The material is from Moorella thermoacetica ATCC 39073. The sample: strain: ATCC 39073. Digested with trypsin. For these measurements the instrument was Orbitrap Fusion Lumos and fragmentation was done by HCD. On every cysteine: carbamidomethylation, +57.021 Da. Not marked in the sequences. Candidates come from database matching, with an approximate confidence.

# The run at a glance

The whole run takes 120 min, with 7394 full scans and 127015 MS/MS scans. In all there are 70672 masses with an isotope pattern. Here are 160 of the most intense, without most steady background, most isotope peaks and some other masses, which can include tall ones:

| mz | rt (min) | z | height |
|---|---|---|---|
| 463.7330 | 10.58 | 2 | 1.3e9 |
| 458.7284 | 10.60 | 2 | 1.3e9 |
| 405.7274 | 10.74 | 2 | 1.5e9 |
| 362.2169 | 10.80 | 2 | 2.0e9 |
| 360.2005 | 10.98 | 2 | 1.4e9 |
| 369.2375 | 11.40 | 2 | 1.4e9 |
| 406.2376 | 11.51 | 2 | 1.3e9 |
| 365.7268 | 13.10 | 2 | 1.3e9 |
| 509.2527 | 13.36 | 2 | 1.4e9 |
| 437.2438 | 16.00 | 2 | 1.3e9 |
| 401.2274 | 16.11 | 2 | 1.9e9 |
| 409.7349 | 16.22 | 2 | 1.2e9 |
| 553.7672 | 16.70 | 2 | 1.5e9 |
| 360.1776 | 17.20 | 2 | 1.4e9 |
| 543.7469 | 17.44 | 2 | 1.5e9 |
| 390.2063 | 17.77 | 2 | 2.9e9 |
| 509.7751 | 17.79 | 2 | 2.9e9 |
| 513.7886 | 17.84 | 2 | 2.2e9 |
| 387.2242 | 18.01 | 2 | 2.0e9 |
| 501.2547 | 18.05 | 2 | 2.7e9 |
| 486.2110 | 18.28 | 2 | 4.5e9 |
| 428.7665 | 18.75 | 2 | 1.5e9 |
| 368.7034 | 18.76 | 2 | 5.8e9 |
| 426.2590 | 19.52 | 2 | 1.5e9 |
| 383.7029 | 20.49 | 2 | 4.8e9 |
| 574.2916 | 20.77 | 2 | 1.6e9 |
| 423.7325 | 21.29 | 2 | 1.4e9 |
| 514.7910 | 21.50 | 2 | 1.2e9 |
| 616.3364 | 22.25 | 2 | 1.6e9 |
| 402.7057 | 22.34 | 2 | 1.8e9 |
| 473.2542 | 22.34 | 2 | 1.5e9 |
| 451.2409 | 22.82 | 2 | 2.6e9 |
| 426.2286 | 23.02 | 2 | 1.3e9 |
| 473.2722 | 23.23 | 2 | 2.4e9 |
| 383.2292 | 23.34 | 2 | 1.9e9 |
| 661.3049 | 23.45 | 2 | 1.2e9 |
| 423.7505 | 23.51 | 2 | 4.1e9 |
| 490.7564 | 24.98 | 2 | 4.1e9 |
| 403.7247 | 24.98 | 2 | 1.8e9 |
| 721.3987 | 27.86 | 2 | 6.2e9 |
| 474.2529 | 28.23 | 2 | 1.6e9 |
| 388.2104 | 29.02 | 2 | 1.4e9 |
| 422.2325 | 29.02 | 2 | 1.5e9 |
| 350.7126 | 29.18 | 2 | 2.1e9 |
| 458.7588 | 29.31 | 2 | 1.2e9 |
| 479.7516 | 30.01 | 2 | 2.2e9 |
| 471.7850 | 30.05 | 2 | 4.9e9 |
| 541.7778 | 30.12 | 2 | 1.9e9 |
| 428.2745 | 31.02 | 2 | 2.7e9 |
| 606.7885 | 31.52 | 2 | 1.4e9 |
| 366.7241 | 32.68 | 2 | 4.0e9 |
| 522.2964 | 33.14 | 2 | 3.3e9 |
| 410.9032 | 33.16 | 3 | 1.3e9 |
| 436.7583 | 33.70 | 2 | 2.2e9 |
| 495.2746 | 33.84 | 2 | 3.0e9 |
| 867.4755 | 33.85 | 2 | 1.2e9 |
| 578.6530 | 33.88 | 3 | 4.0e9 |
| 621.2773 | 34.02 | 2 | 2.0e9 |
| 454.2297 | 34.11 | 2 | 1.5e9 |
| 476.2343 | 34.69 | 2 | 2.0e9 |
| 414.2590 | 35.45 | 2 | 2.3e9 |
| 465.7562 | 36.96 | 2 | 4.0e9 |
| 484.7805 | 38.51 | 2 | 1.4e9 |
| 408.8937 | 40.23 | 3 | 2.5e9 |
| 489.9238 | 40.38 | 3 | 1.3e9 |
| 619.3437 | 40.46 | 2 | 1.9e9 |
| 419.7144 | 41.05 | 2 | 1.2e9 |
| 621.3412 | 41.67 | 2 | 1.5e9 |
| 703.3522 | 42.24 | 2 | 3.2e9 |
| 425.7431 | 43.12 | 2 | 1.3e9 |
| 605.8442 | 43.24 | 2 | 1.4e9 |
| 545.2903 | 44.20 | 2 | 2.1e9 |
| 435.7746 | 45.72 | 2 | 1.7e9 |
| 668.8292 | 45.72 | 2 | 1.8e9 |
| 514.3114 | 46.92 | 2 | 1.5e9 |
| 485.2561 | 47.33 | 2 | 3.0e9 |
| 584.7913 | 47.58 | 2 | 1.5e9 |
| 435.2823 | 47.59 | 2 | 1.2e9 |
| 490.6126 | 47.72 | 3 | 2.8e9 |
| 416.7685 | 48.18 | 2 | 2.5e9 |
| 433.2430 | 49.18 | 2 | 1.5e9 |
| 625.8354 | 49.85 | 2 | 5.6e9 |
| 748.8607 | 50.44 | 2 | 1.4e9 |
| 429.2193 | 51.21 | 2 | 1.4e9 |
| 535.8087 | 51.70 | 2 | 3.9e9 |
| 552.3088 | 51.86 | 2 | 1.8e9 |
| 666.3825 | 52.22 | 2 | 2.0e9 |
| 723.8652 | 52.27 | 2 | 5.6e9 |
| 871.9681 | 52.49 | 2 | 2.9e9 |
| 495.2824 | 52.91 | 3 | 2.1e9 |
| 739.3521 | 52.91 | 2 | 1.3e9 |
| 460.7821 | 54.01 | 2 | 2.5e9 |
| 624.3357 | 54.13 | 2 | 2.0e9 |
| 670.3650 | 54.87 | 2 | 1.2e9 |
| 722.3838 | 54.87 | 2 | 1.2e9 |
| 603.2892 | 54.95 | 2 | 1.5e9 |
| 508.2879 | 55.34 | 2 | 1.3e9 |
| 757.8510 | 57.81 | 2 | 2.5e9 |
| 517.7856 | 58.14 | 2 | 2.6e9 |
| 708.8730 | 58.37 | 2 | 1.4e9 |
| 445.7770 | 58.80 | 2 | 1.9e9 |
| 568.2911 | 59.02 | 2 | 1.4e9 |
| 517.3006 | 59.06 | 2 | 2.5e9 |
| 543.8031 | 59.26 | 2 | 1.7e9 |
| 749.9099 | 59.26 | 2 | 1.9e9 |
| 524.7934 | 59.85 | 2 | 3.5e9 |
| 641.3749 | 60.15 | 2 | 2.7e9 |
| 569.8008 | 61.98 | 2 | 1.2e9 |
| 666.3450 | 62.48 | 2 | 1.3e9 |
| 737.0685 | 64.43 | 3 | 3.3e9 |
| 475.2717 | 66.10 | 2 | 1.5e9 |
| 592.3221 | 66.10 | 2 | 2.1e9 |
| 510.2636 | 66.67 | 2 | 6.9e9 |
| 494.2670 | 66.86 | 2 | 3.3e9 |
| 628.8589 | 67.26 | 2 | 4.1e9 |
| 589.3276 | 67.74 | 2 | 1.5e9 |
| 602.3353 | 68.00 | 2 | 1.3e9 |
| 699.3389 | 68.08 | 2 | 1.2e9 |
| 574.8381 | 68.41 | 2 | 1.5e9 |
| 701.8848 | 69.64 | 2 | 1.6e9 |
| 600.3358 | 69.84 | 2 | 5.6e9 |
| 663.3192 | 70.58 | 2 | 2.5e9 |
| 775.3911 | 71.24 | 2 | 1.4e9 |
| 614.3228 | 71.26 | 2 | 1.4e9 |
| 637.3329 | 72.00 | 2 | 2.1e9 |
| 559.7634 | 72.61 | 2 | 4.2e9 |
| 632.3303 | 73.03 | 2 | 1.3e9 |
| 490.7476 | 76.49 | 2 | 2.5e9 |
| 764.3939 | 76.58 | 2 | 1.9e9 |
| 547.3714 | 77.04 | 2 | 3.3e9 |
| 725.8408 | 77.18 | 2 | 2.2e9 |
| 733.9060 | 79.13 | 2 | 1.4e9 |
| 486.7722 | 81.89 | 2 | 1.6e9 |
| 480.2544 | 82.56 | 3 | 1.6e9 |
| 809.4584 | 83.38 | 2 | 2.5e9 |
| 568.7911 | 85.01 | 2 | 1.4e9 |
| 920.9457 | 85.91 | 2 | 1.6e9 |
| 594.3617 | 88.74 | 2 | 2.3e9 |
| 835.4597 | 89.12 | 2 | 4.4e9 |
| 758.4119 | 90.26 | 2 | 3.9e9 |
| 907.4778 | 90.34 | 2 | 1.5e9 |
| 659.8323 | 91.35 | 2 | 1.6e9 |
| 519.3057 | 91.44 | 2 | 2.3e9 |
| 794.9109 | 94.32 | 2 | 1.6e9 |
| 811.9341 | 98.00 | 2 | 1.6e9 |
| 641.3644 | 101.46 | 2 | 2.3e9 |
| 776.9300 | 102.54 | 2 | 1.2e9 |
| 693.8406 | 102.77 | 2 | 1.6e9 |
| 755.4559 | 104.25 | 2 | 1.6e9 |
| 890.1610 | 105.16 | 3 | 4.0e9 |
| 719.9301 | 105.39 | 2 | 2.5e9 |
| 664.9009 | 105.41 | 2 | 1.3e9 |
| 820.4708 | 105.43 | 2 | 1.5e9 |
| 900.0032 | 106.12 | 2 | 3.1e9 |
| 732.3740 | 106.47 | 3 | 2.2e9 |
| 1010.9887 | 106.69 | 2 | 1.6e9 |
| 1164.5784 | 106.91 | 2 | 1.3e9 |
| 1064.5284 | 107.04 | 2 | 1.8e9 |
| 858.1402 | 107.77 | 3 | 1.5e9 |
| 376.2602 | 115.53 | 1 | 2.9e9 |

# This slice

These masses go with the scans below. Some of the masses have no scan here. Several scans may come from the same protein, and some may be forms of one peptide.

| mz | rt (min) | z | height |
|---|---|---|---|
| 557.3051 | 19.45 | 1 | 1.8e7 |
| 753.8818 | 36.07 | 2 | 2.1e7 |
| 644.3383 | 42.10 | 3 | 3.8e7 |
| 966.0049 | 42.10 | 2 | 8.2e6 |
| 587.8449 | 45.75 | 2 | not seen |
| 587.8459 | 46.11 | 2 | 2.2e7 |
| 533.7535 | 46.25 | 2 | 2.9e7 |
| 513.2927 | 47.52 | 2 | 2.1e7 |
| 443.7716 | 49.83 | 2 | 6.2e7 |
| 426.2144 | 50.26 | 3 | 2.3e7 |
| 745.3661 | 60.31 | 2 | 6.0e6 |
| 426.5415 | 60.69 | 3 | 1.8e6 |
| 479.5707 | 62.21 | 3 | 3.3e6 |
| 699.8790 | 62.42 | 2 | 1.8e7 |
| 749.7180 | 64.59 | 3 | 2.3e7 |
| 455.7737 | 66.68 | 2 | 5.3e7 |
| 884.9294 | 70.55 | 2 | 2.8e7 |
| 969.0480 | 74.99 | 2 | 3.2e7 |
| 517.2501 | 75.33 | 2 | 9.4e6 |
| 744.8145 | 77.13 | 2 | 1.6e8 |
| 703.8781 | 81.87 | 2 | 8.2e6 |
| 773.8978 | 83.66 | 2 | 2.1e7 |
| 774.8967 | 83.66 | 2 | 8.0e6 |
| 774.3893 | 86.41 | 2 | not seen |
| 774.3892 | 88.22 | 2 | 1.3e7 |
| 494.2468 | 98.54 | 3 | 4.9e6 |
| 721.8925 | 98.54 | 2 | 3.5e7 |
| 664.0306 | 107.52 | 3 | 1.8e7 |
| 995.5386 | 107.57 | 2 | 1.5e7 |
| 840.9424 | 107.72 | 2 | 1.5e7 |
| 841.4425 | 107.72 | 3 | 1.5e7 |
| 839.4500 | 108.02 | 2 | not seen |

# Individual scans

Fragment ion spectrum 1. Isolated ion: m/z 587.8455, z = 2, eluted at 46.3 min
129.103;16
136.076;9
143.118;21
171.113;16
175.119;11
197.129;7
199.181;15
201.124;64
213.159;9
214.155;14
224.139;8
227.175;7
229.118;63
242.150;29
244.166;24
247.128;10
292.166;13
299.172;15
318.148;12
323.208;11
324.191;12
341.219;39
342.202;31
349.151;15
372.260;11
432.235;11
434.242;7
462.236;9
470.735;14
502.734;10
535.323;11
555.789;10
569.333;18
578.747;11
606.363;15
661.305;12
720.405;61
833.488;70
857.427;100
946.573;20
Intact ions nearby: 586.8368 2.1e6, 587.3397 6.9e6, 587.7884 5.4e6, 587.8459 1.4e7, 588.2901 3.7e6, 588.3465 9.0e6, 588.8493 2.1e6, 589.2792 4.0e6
Fragment annotation: 833.49 = y7, 201.12 = a2, 229.12 = b2, 720.41 = y6, 341.22 = IIN internal, 342.20 = b3, 244.17 = y2, 946.57 = y8, 569.33 = b5, 129.10 = y1-H2O, 199.18 = LI-CO internal, 349.15 = NAY internal, 299.17 = INA internal, 606.36 = y5, 292.17 = YK internal, 324.19 = b3-H2O, 372.26 = y3, 535.32 = y4, 136.08 = imm(Y), 462.24 = INAY internal, 227.18 = LI internal
Sequence: DLIINAYKPK
Assignment confidence: very high, 99%
Next best: -
Probably co-isolated: GIM[+15.9949]PVNDAWR (2+, m/z 587.79): 171.11 = b2, 175.12 = y1, 318.15 = b3, 432.24 = y3, 661.31 = y5, 857.43 = y7

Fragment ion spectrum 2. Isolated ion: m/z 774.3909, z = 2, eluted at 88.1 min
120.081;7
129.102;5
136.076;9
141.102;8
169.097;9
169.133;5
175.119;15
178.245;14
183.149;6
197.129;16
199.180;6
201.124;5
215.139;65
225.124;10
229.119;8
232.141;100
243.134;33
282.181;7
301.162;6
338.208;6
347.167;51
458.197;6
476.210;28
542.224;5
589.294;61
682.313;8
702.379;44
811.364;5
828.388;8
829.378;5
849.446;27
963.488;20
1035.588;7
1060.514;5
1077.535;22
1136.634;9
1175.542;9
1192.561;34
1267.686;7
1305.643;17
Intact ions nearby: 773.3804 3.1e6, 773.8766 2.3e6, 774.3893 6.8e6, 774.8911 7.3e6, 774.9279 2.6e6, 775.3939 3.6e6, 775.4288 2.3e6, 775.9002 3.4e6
Fragment annotation: 232.14 = y2, 215.14 = a2, 589.29 = y5, 347.17 = y3, 702.38 = y6, 1192.56 = y10, 243.13 = b2, 476.21 = y4, 849.45 = y7, 1077.54 = y9, 963.49 = y8, 1305.64 = y11, 175.12 = y1, 225.12 = b2-H2O, 1175.54 = y10-NH3, 229.12 = LD internal, 828.39 = b7-H2O, 120.08 = imm(F), 338.21 = b3-H2O, 458.20 = y4-H2O, 829.38 = b7-NH3, 201.12 = LD-CO internal, 1060.51 = y9-NH3
Sequence: ELLDNNFILEN[+0.9840]GR
Assignment confidence: very high, 99%
Next best: -

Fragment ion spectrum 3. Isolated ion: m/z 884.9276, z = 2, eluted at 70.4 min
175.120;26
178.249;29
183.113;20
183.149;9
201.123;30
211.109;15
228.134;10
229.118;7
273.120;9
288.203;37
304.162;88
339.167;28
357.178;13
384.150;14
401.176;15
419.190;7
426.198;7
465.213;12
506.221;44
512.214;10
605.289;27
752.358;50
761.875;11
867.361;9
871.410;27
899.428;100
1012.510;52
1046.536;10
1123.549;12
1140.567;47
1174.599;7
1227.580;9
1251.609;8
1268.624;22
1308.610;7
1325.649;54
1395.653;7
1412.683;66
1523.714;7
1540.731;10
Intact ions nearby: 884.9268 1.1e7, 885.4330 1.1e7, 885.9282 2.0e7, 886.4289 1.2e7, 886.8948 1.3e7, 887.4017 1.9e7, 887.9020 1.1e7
Fragment annotation: 899.43 = y7, 304.16 = y2, 1412.68 = y12, 1325.65 = y11, 1012.51 = y8, 752.36 = y6, 1140.57 = y9, 506.22 = y4, 201.12 = a2, 339.17 = b3-H2O, 605.29 = y5, 175.12 = y1, 1268.62 = y10, 401.18 = y3-H2O, 211.11 = b2-H2O, 357.18 = b3, 1123.55 = y9-NH3, 761.88 = y13-H2O^2, 1540.73 = y13, 228.13 = VQ internal, 273.12 = QSG internal, 1251.61 = y10-NH3, 229.12 = b2, 426.20 = b4-H2O, 1308.61 = y11-NH3, 1523.71 = y13-NH3, 419.19 = y3, 1395.65 = y12-NH3
Sequence: EVQSGQQIFFVSDER
Assignment confidence: very high, 99%
Next best: -

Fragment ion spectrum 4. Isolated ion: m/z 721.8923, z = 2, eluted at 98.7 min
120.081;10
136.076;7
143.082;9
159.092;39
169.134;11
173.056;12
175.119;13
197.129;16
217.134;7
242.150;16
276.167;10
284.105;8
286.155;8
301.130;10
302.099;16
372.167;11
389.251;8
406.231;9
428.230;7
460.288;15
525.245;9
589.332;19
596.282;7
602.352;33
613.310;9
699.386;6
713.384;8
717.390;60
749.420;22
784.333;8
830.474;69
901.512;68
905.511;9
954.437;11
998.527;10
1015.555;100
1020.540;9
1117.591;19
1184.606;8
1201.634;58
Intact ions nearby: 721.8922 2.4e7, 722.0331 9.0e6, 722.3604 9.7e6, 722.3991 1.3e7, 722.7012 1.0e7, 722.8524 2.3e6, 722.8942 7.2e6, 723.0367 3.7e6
Fragment annotation: 1015.56 = y9, 830.47 = y7, 901.51 = y8, 717.39 = y6, 1201.63 = y10, 159.09 = imm(W), 589.33 = y5, 242.15 = b3, 460.29 = y4, 175.12 = y1, 372.17 = WNA internal, 301.13 = WN internal, 276.17 = y2, 998.53 = y9-NH3, 613.31 = b6, 525.25 = b5-NH3, 143.08 = b2, 286.16 = VW internal, 389.25 = y3, 713.38 = precursor-NH3^2, 1184.61 = y10-NH3, 596.28 = b6-NH3, 428.23 = b4, 699.39 = y6-H2O
Sequence: AAVWNAIQEAITR
Assignment confidence: very high, 99%
Next best: -

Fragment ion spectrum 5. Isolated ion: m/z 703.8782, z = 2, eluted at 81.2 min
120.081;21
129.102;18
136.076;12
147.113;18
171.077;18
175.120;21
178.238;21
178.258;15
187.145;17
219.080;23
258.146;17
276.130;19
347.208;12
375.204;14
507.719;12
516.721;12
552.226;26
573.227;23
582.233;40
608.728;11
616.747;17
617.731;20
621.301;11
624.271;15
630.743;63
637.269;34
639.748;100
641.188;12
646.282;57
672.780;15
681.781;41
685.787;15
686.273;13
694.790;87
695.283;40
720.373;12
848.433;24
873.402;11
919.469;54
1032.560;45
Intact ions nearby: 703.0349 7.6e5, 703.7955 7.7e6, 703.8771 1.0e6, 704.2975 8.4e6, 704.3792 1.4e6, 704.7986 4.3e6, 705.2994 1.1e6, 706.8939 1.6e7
Fragment annotation: 919.47 = y8, 1032.56 = y9, 848.43 = y7, 120.08 = imm(F), 175.12 = y1, 276.13 = b3, 375.20 = b4, 347.21 = a4, 720.37 = y6, 621.30 = y5
Sequence: AGFVIAQVTVMDR
Assignment confidence: very high, 99%
Next best: -

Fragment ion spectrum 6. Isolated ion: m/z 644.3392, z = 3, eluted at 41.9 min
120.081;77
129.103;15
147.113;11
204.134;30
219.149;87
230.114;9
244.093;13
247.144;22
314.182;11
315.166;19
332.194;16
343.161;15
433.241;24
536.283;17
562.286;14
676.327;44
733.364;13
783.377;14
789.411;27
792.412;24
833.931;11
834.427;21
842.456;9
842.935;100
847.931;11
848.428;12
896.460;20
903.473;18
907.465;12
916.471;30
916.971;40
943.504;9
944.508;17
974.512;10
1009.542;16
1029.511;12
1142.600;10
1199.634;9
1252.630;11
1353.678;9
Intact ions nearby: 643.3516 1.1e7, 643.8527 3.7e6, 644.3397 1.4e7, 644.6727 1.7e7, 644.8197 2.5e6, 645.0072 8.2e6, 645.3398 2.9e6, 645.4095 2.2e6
Fragment annotation: 842.94 = y15^2, 219.15 = a2, 120.08 = imm(F), 676.33 = y6, 916.97 = y16^2+i, 916.47 = y16^2, 204.13 = y2, 789.41 = y7, 792.41 = y14^2, 433.24 = y4, 247.14 = b2, 834.43 = y15-NH3^2, 315.17 = y3-NH3, 332.19 = y3, 129.10 = y1-H2O, 562.29 = y5, 244.09 = NE internal, 1029.51 = b9, 907.47 = y16-H2O^2, 314.18 = y3-H2O, 833.93 = y15-H2O^2, 147.11 = y1, 1142.60 = b10, 1199.63 = y11, 230.11 = TQ internal
Sequence: VFTNNRPEAIINETQGK
Assignment confidence: very high, 99%
Next best: -

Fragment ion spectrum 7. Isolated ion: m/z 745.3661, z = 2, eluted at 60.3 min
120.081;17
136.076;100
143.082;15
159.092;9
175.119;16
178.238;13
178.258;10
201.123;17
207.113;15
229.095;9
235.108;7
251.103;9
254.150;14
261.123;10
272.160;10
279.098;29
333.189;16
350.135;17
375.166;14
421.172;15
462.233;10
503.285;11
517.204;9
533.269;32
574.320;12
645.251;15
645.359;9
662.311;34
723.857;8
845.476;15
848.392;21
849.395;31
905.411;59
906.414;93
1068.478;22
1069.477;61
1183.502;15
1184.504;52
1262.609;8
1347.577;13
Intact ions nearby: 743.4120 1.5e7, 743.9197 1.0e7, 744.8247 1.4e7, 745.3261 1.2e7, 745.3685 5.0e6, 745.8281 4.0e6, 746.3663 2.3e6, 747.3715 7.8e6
Fragment annotation: 120.08 = imm(F), 845.48 = y9, 574.32 = y6, 503.29 = y5, 517.20 = b5, 645.36 = y7
Sequence: [-17.0265]-QGSFNQVTAAGAVEK
Assignment confidence: high, 90%
Next best: -
Probably co-isolated: AAYDYGWEAEASR (2+, m/z 744.82): 143.08 = b2, 175.12 = y1, 333.19 = y3, 421.17 = b4, 462.23 = y4, 533.27 = y5, 662.31 = y6, 848.39 = y7, 905.41 = y8, 1068.48 = y9, 1183.50 = y10

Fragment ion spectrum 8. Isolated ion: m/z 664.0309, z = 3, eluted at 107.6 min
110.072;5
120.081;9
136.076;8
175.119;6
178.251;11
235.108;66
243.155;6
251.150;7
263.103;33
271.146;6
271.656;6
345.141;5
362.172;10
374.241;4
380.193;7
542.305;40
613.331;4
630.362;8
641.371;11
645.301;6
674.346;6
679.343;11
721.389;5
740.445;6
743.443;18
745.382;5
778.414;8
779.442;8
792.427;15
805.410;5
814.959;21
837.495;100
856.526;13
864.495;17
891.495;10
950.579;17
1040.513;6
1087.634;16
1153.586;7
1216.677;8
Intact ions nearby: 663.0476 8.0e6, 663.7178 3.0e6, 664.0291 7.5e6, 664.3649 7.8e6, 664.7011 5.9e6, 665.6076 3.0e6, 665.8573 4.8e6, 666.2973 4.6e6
Fragment annotation: 837.50 = y8, 235.11 = a2, 542.31 = y5, 263.10 = b2, 814.96 = y15^2, 950.58 = y9, 864.50 = y16^2, 1087.63 = y10, 641.37 = y6, 362.17 = b3, 120.08 = imm(F), 779.44 = y14^2, 1216.68 = y11, 1153.59 = b10, 251.15 = HL internal, 380.19 = LEH internal, 1040.51 = b9, 271.66 = y5^2, 175.12 = y1, 740.45 = y7, 110.07 = imm(H)
Sequence: DFVADLLEHLPVVPNVGR
Assignment confidence: very high, 99%
Next best: -

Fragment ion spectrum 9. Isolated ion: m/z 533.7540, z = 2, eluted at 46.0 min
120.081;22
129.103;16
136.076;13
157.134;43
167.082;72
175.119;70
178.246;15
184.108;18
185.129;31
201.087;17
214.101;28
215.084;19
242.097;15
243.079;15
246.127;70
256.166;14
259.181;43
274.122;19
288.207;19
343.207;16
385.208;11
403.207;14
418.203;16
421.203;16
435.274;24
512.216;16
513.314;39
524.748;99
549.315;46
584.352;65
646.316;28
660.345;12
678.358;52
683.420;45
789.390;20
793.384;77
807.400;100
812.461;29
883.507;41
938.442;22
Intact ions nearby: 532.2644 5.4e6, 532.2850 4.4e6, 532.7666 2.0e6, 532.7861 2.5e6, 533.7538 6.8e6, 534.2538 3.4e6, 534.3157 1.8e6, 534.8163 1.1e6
Fragment annotation: 807.40 = y6, 524.75 = precursor-H2O^2, 175.12 = y1, 678.36 = y5, 549.32 = y4, 435.27 = y3, 938.44 = y7, 120.08 = imm(F), 789.39 = y6-H2O, 288.21 = y2, 243.08 = b2-NH3, 242.10 = b2-H2O, 660.35 = y5-H2O
Sequence: QMEENFLR
Assignment confidence: very high, 99%
Next best: -
Probably co-isolated: ALAEVAGLPAR (2+, m/z 534.32): 185.13 = b2, 256.17 = b3, 343.21 = y3, 385.21 = b4, 513.31 = y5, 584.35 = y6, 683.42 = y7, 812.46 = y8, 883.51 = y9

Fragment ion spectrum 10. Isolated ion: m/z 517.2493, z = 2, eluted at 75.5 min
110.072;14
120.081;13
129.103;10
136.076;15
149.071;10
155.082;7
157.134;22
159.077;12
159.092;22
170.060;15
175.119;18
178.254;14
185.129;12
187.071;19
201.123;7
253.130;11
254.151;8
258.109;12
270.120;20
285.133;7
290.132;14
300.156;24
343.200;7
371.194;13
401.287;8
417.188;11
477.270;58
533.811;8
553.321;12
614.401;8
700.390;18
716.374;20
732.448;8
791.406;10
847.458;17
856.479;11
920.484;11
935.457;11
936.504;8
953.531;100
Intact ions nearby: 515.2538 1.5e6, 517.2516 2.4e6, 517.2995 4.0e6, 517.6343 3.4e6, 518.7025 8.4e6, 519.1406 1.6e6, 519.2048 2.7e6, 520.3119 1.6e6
Fragment annotation: 159.09 = imm(W), 270.12 = y2, 716.37 = y6, 110.07 = imm(H), 290.13 = a2, 120.08 = imm(F), 417.19 = y3
Sequence: WMTVVFHN
Assignment confidence: moderate, 70%
Next best: -

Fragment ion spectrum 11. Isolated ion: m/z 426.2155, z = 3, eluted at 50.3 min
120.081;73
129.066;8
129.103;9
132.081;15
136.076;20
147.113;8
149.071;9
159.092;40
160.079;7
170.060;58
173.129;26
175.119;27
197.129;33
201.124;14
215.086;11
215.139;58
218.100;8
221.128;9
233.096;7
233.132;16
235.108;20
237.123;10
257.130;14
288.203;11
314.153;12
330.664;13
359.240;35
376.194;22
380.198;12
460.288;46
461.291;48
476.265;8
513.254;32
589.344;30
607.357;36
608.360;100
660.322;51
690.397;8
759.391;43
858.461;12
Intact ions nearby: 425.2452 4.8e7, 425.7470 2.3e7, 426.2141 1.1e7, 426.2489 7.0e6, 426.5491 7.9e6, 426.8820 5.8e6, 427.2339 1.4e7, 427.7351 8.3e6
Fragment annotation: 120.08 = imm(F), 660.32 = y5, 759.39 = y6, 159.09 = imm(W), 513.25 = y4, 175.12 = y1, 376.19 = y3, 257.13 = y4^2, 330.66 = y5^2, 858.46 = y7, 380.20 = y6^2
Sequence: WMTVVFHNSR
Assignment confidence: very high, 99%
Next best: -

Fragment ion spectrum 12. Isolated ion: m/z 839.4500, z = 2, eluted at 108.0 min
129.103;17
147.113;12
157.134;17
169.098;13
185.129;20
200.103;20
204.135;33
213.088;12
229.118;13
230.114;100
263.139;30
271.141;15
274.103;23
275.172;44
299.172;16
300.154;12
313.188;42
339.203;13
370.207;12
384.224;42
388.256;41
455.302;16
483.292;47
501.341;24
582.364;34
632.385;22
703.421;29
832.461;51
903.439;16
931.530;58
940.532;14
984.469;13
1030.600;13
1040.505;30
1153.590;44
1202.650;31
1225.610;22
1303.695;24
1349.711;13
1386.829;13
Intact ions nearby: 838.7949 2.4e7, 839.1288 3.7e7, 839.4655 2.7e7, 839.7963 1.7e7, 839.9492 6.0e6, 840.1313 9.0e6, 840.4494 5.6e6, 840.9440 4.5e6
Relative to scan 8, this peptide measures about 312.19 Da lighter. Recurring here: scan 8's b9 and b10. Moved by the same mass: that scan's y5 to 230.11 (y2 here).
Fragment annotation: 230.11 = y2, 1153.59 = b10, 1040.51 = b9, 903.44 = b8, 1349.71 = b12, 300.15 = ADL internal, 213.09 = y2-NH3
Sequence: DFVADLLEHLPVVPN
Assignment confidence: moderate, 65%
Next best: -

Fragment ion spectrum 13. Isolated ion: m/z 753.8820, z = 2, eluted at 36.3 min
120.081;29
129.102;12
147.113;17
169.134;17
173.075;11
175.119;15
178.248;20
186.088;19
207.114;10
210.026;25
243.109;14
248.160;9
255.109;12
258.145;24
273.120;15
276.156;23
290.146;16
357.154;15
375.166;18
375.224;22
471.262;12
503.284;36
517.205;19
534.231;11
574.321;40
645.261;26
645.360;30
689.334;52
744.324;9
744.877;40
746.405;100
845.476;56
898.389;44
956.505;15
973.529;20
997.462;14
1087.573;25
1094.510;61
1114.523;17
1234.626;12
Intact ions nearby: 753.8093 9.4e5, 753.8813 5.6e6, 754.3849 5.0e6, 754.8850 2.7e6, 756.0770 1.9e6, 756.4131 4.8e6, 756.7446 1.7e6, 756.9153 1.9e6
Against scan 7, the neutral mass is about 17.03 Da heavier. Recurring here: scan 7's y5, y6, y7 and y9. Moved by the same mass: scan 7's b5 to 534.23.
Fragment annotation: 746.41 = y8, 845.48 = y9, 744.88 = precursor-H2O^2, 574.32 = y6, 503.28 = y5, 645.36 = y7, 120.08 = imm(F), 645.26 = b6-NH3, 1087.57 = y11, 258.15 = y2-H2O, 276.16 = y2, 375.22 = y3, 973.53 = y10, 517.21 = b5-NH3, 186.09 = b2, 1114.52 = b12-H2O, 147.11 = y1, 273.12 = b3, 956.51 = y10-NH3, 243.11 = NQ internal, 129.10 = y1-H2O, 255.11 = b3-H2O, 534.23 = b5
Sequence: QGSFNQVTAAGAVEK
Assignment confidence: very high, 99%
Next best: -

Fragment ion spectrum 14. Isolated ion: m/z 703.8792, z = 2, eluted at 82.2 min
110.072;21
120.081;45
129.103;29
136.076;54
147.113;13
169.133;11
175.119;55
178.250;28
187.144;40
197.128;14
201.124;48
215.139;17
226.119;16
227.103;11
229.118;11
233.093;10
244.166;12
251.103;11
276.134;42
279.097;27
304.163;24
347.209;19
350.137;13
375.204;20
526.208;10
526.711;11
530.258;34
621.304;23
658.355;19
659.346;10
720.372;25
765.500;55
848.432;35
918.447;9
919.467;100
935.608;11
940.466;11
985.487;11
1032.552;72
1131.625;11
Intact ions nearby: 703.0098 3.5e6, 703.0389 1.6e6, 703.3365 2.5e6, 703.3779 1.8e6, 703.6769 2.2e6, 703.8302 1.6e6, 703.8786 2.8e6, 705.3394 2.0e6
The same precursor as scan 5. Shared peaks include that scan's b3, b4, y1, y5, y6, y7, y8 and y9.
Fragment annotation: 919.47 = y8, 1032.55 = y9, 175.12 = y1, 201.12 = VT internal, 120.08 = imm(F), 276.13 = b3, 848.43 = y7, 720.37 = y6, 304.16 = GFV internal, 621.30 = y5, 375.20 = b4, 347.21 = a4, 1131.63 = y10
Sequence: AGFVIAQVTVMDR
Assignment confidence: very high, 99%
Next best: -

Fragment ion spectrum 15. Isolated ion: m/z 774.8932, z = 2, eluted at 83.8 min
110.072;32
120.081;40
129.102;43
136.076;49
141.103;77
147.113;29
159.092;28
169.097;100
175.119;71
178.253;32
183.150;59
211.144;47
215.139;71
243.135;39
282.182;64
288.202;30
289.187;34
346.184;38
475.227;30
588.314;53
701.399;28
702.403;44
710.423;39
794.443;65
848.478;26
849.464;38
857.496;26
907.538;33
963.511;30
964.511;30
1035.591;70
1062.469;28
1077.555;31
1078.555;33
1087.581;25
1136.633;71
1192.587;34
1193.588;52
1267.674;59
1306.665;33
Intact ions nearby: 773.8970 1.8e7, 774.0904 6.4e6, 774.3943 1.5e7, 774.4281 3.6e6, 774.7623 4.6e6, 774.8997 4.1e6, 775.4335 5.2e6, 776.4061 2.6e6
Fragment annotation: 215.14 = a2, 175.12 = y1, 588.31 = y5, 702.40 = y6+i, 120.08 = imm(F), 243.14 = b2, 346.18 = y3, 475.23 = y4, 701.40 = y6, 848.48 = y7
Sequence: ELLDNN[+0.9840]FILENGR via the M+1 peak
Assignment confidence: low, 50%
Next best: ELLDN[+0.9840]NFILENGR via the M+1 peak (very low, 35%)

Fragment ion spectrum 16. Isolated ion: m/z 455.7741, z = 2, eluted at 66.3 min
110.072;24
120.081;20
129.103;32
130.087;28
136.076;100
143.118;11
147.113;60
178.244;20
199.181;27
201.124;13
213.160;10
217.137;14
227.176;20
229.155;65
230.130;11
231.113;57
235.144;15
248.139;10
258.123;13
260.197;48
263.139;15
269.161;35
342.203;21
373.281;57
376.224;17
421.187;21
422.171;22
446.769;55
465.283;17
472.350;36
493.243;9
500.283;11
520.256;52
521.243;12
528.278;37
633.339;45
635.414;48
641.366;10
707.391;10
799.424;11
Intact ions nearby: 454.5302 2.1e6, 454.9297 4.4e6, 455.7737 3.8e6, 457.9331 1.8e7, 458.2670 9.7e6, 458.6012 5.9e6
Fragment annotation: 136.08 = imm(Y), 147.11 = y1, 373.28 = y3, 446.77 = precursor-H2O^2, 520.26 = b4-H2O, 635.41 = y5, 260.20 = y2, 633.34 = b5-H2O, 472.35 = y4, 129.10 = y1-H2O, 130.09 = y1-NH3, 199.18 = LL-CO internal, 422.17 = b3-NH3, 421.19 = b3-H2O, 120.08 = imm(F), 227.18 = LL internal, 376.22 = YVL internal, 263.14 = YV internal, 235.14 = YV-CO internal, 258.12 = b2-H2O, 521.24 = b4-NH3, 248.14 = a2, 213.16 = VL internal
Sequence: QFYVLLK
Assignment confidence: very high, 99%
Next best: -

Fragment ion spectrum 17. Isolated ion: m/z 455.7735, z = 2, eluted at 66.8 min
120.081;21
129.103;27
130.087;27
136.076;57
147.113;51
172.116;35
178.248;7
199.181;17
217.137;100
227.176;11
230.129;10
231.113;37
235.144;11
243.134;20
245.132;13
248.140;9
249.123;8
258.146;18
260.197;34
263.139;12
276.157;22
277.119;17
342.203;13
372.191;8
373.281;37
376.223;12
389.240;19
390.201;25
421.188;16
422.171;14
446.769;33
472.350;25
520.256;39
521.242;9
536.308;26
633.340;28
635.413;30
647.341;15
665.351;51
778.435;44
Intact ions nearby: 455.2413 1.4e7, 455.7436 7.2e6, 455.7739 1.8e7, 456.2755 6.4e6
Same precursor as scan 16 and at about the same time. The peaks in common include that scan's y1, y2, y3, y4 and y5.
Fragment annotation: 136.08 = imm(Y), 147.11 = y1, 520.26 = b4-H2O, 373.28 = y3, 260.20 = y2, 446.77 = precursor-H2O^2, 635.41 = y5, 633.34 = b5-H2O, 129.10 = y1-H2O, 130.09 = y1-NH3, 472.35 = y4, 120.08 = imm(F), 199.18 = LL-CO internal, 421.19 = b3-H2O, 422.17 = b3-NH3, 263.14 = YV internal, 376.22 = YVL internal, 235.14 = YV-CO internal, 227.18 = LL internal, 248.14 = a2, 521.24 = b4-NH3
Sequence: QFYVLLK
Assignment confidence: very high, 99%
Next best: -
Probably co-isolated: MLEFLEK (2+, m/z 455.24): 245.13 = b2, 276.16 = y2, 389.24 = y3, 536.31 = y4, 665.35 = y5, 778.44 = y6

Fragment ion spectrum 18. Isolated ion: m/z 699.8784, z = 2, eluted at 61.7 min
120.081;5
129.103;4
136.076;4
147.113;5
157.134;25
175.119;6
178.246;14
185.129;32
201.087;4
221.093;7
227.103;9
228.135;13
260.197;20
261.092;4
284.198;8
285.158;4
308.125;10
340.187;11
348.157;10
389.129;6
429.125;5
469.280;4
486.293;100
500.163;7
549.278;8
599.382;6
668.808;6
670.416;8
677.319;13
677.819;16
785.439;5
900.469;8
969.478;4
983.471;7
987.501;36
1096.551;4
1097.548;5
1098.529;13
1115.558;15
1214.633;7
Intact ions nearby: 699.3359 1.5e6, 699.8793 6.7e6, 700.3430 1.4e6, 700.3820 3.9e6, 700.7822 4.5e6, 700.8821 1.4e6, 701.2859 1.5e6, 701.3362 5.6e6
Fragment annotation: 486.29 = y4, 987.50 = y9, 185.13 = b2, 157.13 = a2, 260.20 = y2, 1115.56 = y10, 228.14 = VQ internal, 1098.53 = y10-NH3, 340.19 = IPE internal, 227.10 = PE internal, 284.20 = b3, 900.47 = y8, 549.28 = y10-H2O^2, 670.42 = y6, 1214.63 = y11, 389.13 = SDDA internal, 599.38 = y5, 1097.55 = y10-H2O, 785.44 = y7, 147.11 = y1, 129.10 = y1-H2O
Sequence: ALVQSDDAIPELK
Assignment confidence: very high, 99%
Next best: -

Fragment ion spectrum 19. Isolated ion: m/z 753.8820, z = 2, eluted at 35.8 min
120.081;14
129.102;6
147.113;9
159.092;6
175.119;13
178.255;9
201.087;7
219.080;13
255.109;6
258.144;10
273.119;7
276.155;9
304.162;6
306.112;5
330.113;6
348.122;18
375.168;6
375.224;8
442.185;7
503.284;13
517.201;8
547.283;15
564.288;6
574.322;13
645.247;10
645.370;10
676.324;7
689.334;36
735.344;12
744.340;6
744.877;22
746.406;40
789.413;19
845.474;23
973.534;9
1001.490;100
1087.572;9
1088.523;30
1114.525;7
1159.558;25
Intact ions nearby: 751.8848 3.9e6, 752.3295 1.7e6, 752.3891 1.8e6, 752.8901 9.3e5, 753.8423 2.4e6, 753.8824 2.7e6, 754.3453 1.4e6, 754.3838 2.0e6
Same precursor as scan 13. The peaks in common include scan 13's y2, y3, y5, y6, y8, y9, y10 and y11.
Fragment annotation: 746.41 = y8, 845.47 = y9, 744.88 = precursor-H2O^2, 120.08 = imm(F), 574.32 = y6, 503.28 = y5, 258.14 = y2-H2O, 276.16 = y2, 147.11 = y1, 973.53 = y10, 1087.57 = y11, 375.22 = y3, 517.20 = b5-NH3, 1114.53 = b12-H2O, 273.12 = b3, 129.10 = y1-H2O, 255.11 = b3-H2O
Sequence: QGSFNQVTAAGAVEK
Assignment confidence: very high, 99%
Next best: -
Probably co-isolated: AEM[+15.9949]ASPDLEGEVSR (2+, m/z 753.84): 175.12 = y1, 201.09 = b2, 348.12 = b3, 547.28 = y5, 676.32 = y6, 789.41 = y7, 1001.49 = y9, 1088.52 = y10, 1159.56 = y11

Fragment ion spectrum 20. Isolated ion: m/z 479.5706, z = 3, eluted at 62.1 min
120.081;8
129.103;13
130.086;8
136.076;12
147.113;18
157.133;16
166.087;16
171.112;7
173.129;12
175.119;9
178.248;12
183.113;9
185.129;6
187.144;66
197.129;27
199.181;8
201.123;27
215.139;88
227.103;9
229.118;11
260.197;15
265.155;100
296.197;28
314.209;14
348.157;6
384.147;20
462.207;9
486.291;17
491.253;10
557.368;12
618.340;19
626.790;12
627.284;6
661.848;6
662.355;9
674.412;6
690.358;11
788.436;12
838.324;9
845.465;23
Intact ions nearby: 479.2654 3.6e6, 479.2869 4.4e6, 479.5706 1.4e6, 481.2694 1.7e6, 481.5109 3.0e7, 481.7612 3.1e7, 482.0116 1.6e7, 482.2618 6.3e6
Fragment annotation: 147.11 = y1, 486.29 = y4, 157.13 = a2, 260.20 = y2, 129.10 = y1-H2O, 626.79 = y11^2, 838.32 = b8, 130.09 = y1-NH3, 185.13 = b2
Sequence: ALVQSDDAIPELK with a calcium ion in place of two protons (+37.947 Da); the site is not settled
Assignment confidence: low, 40%
Next best: -

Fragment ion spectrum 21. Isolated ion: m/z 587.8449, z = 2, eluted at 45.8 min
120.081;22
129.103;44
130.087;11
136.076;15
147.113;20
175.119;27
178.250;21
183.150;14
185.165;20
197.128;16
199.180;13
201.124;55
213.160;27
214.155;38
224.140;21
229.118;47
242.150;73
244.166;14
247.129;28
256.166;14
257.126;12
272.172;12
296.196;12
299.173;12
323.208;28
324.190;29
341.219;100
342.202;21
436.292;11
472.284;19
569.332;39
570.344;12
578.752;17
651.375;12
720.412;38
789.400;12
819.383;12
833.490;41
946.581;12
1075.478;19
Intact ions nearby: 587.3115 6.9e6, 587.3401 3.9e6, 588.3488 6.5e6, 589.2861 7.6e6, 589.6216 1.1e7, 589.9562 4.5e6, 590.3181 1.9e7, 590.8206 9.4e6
Same precursor as scan 1. The peaks in common include that scan's b2, b3, b5, y2, y6, y7 and y8.
Fragment annotation: 341.22 = IIN internal, 201.12 = a2, 229.12 = b2, 129.10 = y1-H2O, 833.49 = y7, 569.33 = b5, 720.41 = y6, 324.19 = b3-H2O, 342.20 = b3, 147.11 = y1, 136.08 = imm(Y), 244.17 = y2, 946.58 = y8, 299.17 = INA internal, 130.09 = y1-NH3
Sequence: DLIINAYKPK
Assignment confidence: very high, 99%
Next best: -

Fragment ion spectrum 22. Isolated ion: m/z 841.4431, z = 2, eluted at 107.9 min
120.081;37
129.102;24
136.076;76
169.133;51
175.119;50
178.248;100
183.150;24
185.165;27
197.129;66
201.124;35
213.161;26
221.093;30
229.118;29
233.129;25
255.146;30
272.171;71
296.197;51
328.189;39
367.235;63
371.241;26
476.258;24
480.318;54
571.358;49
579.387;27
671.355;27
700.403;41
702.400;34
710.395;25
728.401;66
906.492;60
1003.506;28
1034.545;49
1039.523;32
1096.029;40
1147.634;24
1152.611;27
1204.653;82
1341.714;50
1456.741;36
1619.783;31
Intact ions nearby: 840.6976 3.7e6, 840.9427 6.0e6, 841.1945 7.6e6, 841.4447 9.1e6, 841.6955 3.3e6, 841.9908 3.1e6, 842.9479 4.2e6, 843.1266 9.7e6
Fragment annotation: 136.08 = imm(Y), 272.17 = y2, 175.12 = y1, 120.08 = imm(F), 1039.52 = y8, 255.15 = y2-NH3, 1152.61 = y9
Sequence: SALAWLYNFLETPR via the M+1 peak
Assignment confidence: low, 60%
Next best: IARELNLSGYSRM[+15.9949]R (very low, 10%)
More than one peptide fits the precursor and some of the fragments.

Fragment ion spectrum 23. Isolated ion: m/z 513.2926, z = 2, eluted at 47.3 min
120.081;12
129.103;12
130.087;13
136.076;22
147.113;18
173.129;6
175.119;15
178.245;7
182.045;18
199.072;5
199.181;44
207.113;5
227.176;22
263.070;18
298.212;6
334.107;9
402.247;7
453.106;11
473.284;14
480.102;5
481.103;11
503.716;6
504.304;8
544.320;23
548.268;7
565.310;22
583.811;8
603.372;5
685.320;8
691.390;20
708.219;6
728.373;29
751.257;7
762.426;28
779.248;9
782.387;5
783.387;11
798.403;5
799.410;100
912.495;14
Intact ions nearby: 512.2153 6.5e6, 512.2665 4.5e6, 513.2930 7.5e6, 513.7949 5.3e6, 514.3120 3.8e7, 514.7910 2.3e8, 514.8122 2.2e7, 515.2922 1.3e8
Fragment annotation: 799.41 = y6, 199.18 = a2, 728.37 = y5, 136.08 = imm(Y), 227.18 = b2, 565.31 = y4, 175.12 = y1, 912.50 = y7, 402.25 = y3, 298.21 = b3, 782.39 = y6-NH3
Sequence: LLAYYVQR
Assignment confidence: very high, 99%
Next best: -

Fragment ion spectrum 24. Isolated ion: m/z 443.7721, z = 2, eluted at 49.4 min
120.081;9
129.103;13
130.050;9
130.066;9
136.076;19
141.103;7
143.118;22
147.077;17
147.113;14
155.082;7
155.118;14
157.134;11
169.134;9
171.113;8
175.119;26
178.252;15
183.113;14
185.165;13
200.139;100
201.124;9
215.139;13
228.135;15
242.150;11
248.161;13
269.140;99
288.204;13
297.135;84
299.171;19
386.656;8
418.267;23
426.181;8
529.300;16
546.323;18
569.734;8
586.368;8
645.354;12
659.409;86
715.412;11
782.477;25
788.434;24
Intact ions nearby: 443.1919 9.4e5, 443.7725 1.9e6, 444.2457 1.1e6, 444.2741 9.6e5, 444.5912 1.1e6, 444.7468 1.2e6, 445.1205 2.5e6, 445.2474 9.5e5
Fragment annotation: 200.14 = a2, 659.41 = y6, 418.27 = y4, 299.17 = LQG internal, 546.32 = y5, 529.30 = y5-NH3, 228.14 = b2, 147.11 = y1, 248.16 = y2, 129.10 = y1-H2O, 201.12 = y4-NH3^2
Sequence: NILQGLTK
Assignment confidence: very high, 99%
Next best: -

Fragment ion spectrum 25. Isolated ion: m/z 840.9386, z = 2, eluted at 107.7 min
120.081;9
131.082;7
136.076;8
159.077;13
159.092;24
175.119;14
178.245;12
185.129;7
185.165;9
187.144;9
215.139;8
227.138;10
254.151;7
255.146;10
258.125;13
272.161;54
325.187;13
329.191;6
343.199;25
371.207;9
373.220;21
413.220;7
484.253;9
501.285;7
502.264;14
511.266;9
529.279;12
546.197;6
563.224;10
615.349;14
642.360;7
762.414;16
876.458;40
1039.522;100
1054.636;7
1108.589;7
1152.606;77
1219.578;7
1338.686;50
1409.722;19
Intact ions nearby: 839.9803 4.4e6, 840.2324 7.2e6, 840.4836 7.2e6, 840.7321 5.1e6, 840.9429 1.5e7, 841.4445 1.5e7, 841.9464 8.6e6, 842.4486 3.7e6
Fragment annotation: 1039.52 = y8, 1152.61 = y9, 272.16 = b3, 1338.69 = y10, 876.46 = y7, 343.20 = b4, 159.09 = imm(W), 373.22 = y3, 1409.72 = b12, 762.41 = y6, 175.12 = y1, 615.35 = y5, 502.26 = y4, 159.08 = b2, 258.13 = AW internal, 325.19 = b4-H2O, 529.28 = b5, 255.15 = y2-NH3, 371.21 = LAW internal, 511.27 = b5-H2O, 120.08 = imm(F), 484.25 = y4-H2O, 136.08 = imm(Y), 131.08 = a2, 254.15 = b3-H2O, 185.13 = AL internal, 642.36 = b6, 501.29 = a5
Sequence: SALAWLYNFLETPR
Assignment confidence: very high, 99%
Next best: -

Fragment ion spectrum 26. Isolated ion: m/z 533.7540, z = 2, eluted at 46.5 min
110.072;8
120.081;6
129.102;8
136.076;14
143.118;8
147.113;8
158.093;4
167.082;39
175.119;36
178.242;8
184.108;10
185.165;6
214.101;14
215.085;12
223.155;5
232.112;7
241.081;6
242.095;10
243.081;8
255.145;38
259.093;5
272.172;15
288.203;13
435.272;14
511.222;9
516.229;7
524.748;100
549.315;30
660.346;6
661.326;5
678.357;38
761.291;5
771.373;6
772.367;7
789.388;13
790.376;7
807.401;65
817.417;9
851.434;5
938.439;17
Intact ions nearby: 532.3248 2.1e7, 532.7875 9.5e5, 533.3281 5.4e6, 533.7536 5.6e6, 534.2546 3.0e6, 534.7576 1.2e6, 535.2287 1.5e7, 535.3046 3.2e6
The same precursor as scan 9. The peaks in common include scan 9's y1, y2, y3, y4, y5, y6 and y7.
Fragment annotation: 524.75 = precursor-H2O^2, 807.40 = y6, 678.36 = y5, 175.12 = y1, 549.32 = y4, 938.44 = y7, 435.27 = y3, 288.20 = y2, 789.39 = y6-H2O, 242.10 = b2-H2O, 243.08 = b2-NH3, 790.38 = y6-NH3, 232.11 = a2, 120.08 = imm(F), 241.08 = EE-H2O internal, 660.35 = y5-H2O, 661.33 = y5-NH3, 761.29 = b6-H2O, 259.09 = EE internal, 158.09 = y1-NH3
Sequence: QMEENFLR
Assignment confidence: very high, 99%
Next best: -

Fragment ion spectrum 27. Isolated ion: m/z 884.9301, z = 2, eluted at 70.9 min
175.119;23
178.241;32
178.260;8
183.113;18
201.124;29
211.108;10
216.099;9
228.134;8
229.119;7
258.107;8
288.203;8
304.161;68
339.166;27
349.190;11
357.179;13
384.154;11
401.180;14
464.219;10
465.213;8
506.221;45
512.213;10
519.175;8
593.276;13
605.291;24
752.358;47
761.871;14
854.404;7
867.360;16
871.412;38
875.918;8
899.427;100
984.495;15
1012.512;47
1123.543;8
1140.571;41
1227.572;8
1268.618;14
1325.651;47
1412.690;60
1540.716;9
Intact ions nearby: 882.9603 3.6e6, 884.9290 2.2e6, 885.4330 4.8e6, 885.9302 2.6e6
The same precursor as scan 3. The peaks in common include scan 3's y5, y6, y7, y8, y9, y10, y11 and y12.
Fragment annotation: 899.43 = y7, 304.16 = y2, 1412.69 = y12, 1012.51 = y8, 1325.65 = y11, 752.36 = y6, 506.22 = y4, 1140.57 = y9, 201.12 = a2, 339.17 = b3-H2O, 605.29 = y5, 175.12 = y1, 1268.62 = y10, 401.18 = y3-H2O, 761.87 = y13-H2O^2, 357.18 = b3, 211.11 = b2-H2O, 216.10 = QS internal, 228.13 = VQ internal, 1123.54 = y9-NH3, 875.92 = precursor-H2O^2, 229.12 = b2
Sequence: EVQSGQQIFFVSDER
Assignment confidence: very high, 99%
Next best: -

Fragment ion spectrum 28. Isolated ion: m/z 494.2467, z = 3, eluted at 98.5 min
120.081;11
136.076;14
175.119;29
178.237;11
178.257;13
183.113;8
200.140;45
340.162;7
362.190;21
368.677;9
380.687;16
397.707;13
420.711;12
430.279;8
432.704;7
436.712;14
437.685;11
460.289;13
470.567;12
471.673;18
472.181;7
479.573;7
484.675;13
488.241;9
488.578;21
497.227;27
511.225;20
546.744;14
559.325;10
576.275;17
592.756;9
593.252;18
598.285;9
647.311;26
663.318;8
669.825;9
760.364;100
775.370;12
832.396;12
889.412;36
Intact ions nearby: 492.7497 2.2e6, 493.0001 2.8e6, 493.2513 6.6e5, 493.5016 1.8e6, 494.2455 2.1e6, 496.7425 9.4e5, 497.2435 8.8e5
Fragment annotation: 175.12 = y1, 488.58 = precursor-NH3^3, 460.29 = y4, 470.57 = y12^3, 488.24 = precursor-H2O^3, 669.83 = y11^2
Sequence: AAVWNAIQEAITR, carrying a calcium ion in place of two protons (+37.947 Da) at an undetermined site
Assignment confidence: low, 40%
Next best: -

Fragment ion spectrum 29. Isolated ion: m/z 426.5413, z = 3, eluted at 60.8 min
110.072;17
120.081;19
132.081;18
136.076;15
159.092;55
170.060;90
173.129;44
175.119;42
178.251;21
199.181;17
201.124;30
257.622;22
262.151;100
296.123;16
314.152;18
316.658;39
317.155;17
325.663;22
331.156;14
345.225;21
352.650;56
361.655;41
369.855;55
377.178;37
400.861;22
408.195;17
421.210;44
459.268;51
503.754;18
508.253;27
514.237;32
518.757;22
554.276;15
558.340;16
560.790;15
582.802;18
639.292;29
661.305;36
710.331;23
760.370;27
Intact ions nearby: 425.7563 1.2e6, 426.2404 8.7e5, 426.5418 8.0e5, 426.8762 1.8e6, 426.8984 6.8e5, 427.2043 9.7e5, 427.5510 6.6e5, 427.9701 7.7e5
Against scan 11, the neutral mass is about 0.98 Da heavier. Shared peaks include scan 11's y1. Moved by the same mass, divided by the ion's charge: that scan's y3 to 377.18, y4 to 514.24, y4^2 to 257.62, y5 to 661.31, y5^2 to 331.16.
Fragment annotation: 262.15 = y2, 159.09 = imm(W), 175.12 = y1, 377.18 = y3, 661.31 = y5, 514.24 = y4, 760.37 = y6, 257.62 = y4^2, 120.08 = imm(F), 110.07 = imm(H), 331.16 = y5^2
Sequence: WMTVVFHN[+0.9840]SR
Assignment confidence: very high, 99%
Next best: -

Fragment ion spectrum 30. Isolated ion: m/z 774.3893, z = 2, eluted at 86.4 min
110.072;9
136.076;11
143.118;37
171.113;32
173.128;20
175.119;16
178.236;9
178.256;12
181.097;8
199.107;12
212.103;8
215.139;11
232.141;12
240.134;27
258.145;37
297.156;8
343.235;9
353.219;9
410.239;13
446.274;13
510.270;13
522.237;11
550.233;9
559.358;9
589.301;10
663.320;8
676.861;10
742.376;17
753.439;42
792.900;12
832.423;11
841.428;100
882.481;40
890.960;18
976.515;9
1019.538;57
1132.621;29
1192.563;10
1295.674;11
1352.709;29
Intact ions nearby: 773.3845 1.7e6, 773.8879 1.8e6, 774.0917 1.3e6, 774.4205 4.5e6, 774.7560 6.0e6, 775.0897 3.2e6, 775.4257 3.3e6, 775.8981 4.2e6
Fragment annotation: 175.12 = y1, 232.14 = y2, 215.14 = a2, 832.42 = y7-NH3, 589.30 = y5, 1192.56 = y10
Sequence: ELLDNNFILEN[+0.9840]GR
Assignment confidence: low, 50%
Next best: -

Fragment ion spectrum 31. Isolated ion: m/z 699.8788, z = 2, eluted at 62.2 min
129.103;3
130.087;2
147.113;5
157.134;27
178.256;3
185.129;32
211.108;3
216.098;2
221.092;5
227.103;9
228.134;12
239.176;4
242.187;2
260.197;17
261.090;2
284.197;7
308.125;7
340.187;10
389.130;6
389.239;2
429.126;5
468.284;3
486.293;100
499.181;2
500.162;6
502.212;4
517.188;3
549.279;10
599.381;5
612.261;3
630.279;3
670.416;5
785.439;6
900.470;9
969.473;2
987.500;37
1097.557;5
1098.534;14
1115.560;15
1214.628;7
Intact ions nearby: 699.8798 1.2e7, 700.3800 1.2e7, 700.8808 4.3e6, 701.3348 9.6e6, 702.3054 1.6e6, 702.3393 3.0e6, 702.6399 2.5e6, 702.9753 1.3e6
Same precursor as scan 18 and at about the same time. The peaks in common include scan 18's y4, y5, y6, y7, y8, y9, y10 and y11.
Fragment annotation: 486.29 = y4, 987.50 = y9, 185.13 = b2, 157.13 = a2, 260.20 = y2, 1115.56 = y10, 1098.53 = y10-NH3, 228.13 = VQ internal, 340.19 = IPE internal, 549.28 = y10-H2O^2, 900.47 = y8, 227.10 = PE internal, 284.20 = b3, 1214.63 = y11, 785.44 = y7, 389.13 = SDDA internal, 670.42 = y6, 599.38 = y5, 147.11 = y1, 1097.56 = y10-H2O, 468.28 = y4-H2O, 129.10 = y1-H2O, 130.09 = y1-NH3, 389.24 = y3, 216.10 = QS internal, 242.19 = y2-H2O
Sequence: ALVQSDDAIPELK
Assignment confidence: very high, 99%
Next best: -

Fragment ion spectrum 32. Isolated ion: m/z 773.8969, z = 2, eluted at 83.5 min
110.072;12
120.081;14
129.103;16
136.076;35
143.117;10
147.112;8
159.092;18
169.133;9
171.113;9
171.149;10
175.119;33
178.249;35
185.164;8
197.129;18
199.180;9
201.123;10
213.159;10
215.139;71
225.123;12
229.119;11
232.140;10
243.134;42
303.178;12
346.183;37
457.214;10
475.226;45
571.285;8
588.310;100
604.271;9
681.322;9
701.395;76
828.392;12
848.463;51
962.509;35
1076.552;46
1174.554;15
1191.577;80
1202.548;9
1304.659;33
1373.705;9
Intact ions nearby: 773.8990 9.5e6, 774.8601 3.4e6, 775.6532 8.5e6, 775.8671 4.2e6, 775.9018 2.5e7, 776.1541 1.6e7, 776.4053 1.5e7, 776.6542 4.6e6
Relative to scan 2, this peptide measures about 0.99 Da lighter. Recurring here: scan 2's b2, y1 and y2. Shifted by that mass: that scan's y3 to 346.18, y4 to 475.23, y5 to 588.31, y6 to 701.40, y7 to 848.46.
Fragment annotation: 588.31 = y5, 1191.58 = y10, 701.40 = y6, 215.14 = a2, 848.46 = y7, 1076.55 = y9, 475.23 = y4, 243.13 = b2, 346.18 = y3, 962.51 = y8, 175.12 = y1, 1304.66 = y11, 1174.55 = y10-NH3, 120.08 = imm(F), 225.12 = b2-H2O, 828.39 = b7-H2O, 229.12 = LD internal, 232.14 = y2, 457.21 = y4-H2O, 201.12 = LD-CO internal, 681.32 = b6-H2O, 571.29 = y5-NH3
Sequence: ELLDNNFILENGR
Assignment confidence: very high, 99%
Next best: -

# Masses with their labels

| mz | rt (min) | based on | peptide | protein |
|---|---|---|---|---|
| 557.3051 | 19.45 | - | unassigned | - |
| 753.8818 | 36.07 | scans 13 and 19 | QGSFNQVTAAGAVEK | DNA methylase N-4/N-6 (Q2RKS2) |
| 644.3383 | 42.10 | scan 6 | VFTNNRPEAIINETQGK | DNA methylase N-4/N-6 (Q2RKS2) |
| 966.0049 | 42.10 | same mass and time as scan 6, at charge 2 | VFTNNRPEAIINETQGK | DNA methylase N-4/N-6 (Q2RKS2) |
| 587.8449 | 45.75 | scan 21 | DLIINAYKPK | DNA methylase N-4/N-6 (Q2RKS2) |
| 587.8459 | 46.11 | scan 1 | DLIINAYKPK | DNA methylase N-4/N-6 (Q2RKS2) |
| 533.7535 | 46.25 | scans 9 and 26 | QMEENFLR | DNA methylase N-4/N-6 (Q2RKS2) |
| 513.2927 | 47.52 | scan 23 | LLAYYVQR | DNA methylase N-4/N-6 (Q2RKS2) |
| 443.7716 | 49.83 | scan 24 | NILQGLTK | DNA methylase N-4/N-6 (Q2RKS2) |
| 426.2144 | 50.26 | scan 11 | WMTVVFHNSR | DNA methylase N-4/N-6 (Q2RKS2) |
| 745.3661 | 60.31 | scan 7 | [-17.0265]-QGSFNQVTAAGAVEK | DNA methylase N-4/N-6 (Q2RKS2) |
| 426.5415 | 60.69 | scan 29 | WMTVVFHN[+0.9840]SR | DNA methylase N-4/N-6 (Q2RKS2) |
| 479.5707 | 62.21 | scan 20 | ALVQSDDAIPELK with a calcium ion in place of two protons (+37.947 Da); the site is not settled (only a guess) | DNA methylase N-4/N-6 (Q2RKS2), if the peptide is right |
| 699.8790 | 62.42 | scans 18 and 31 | ALVQSDDAIPELK | DNA methylase N-4/N-6 (Q2RKS2) |
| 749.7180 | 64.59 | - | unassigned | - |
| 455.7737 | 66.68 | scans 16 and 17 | QFYVLLK | DNA methylase N-4/N-6 (Q2RKS2) |
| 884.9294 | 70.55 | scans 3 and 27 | EVQSGQQIFFVSDER | DNA methylase N-4/N-6 (Q2RKS2) |
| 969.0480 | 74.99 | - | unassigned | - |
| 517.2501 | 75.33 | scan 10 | WMTVVFHN (uncertain) | DNA methylase N-4/N-6 (Q2RKS2), if the peptide is right |
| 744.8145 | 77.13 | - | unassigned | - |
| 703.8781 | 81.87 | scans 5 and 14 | AGFVIAQVTVMDR | DNA methylase N-4/N-6 (Q2RKS2) |
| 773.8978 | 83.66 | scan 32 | ELLDNNFILENGR | DNA methylase N-4/N-6 (Q2RKS2) |
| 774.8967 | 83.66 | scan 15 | ELLDNN[+0.9840]FILENGR via the M+1 peak (uncertain) | DNA methylase N-4/N-6 (Q2RKS2) |
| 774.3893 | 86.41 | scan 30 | ELLDNNFILEN[+0.9840]GR (only a guess) | DNA methylase N-4/N-6 (Q2RKS2), if the peptide is right |
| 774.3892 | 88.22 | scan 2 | ELLDNNFILEN[+0.9840]GR | DNA methylase N-4/N-6 (Q2RKS2) |
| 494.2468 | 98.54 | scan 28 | AAVWNAIQEAITR + a calcium ion in place of two protons (+37.947 Da) (site open) (only a guess) | DNA methylase N-4/N-6 (Q2RKS2), if the peptide is right |
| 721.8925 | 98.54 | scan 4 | AAVWNAIQEAITR | DNA methylase N-4/N-6 (Q2RKS2) |
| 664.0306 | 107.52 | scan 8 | DFVADLLEHLPVVPNVGR | DNA methylase N-4/N-6 (Q2RKS2) |
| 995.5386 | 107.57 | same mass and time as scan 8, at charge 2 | DFVADLLEHLPVVPNVGR | DNA methylase N-4/N-6 (Q2RKS2) |
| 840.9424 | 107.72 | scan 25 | SALAWLYNFLETPR | DNA methylase N-4/N-6 (Q2RKS2) |
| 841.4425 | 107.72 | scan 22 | SALAWLYNFLETPR via the M+1 peak (uncertain) | DNA methylase N-4/N-6 (Q2RKS2), if the peptide is right |
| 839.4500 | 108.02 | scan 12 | DFVADLLEHLPVVPN (uncertain) | DNA methylase N-4/N-6 (Q2RKS2), if the peptide is right |

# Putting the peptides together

- Scans 1, 2, 3, 4, 5, 6, 7, 8, 9, 11, 13, 14, 15, 16, 17, 18, 19, 21, 23, 24, 25, 26, 27, 29, 31 and 32: 15 peptides of DNA methylase N-4/N-6 (Moth_0639, Q2RKS2). These scans cover residues 418-425, 490-506, 531-566, 568-592, 594-601, 610-627, 636-643, 653-659, 692-720 and 732-757 of its 852 residues. Scans 10, 12, 20, 22, 28 and 30 may belong here too.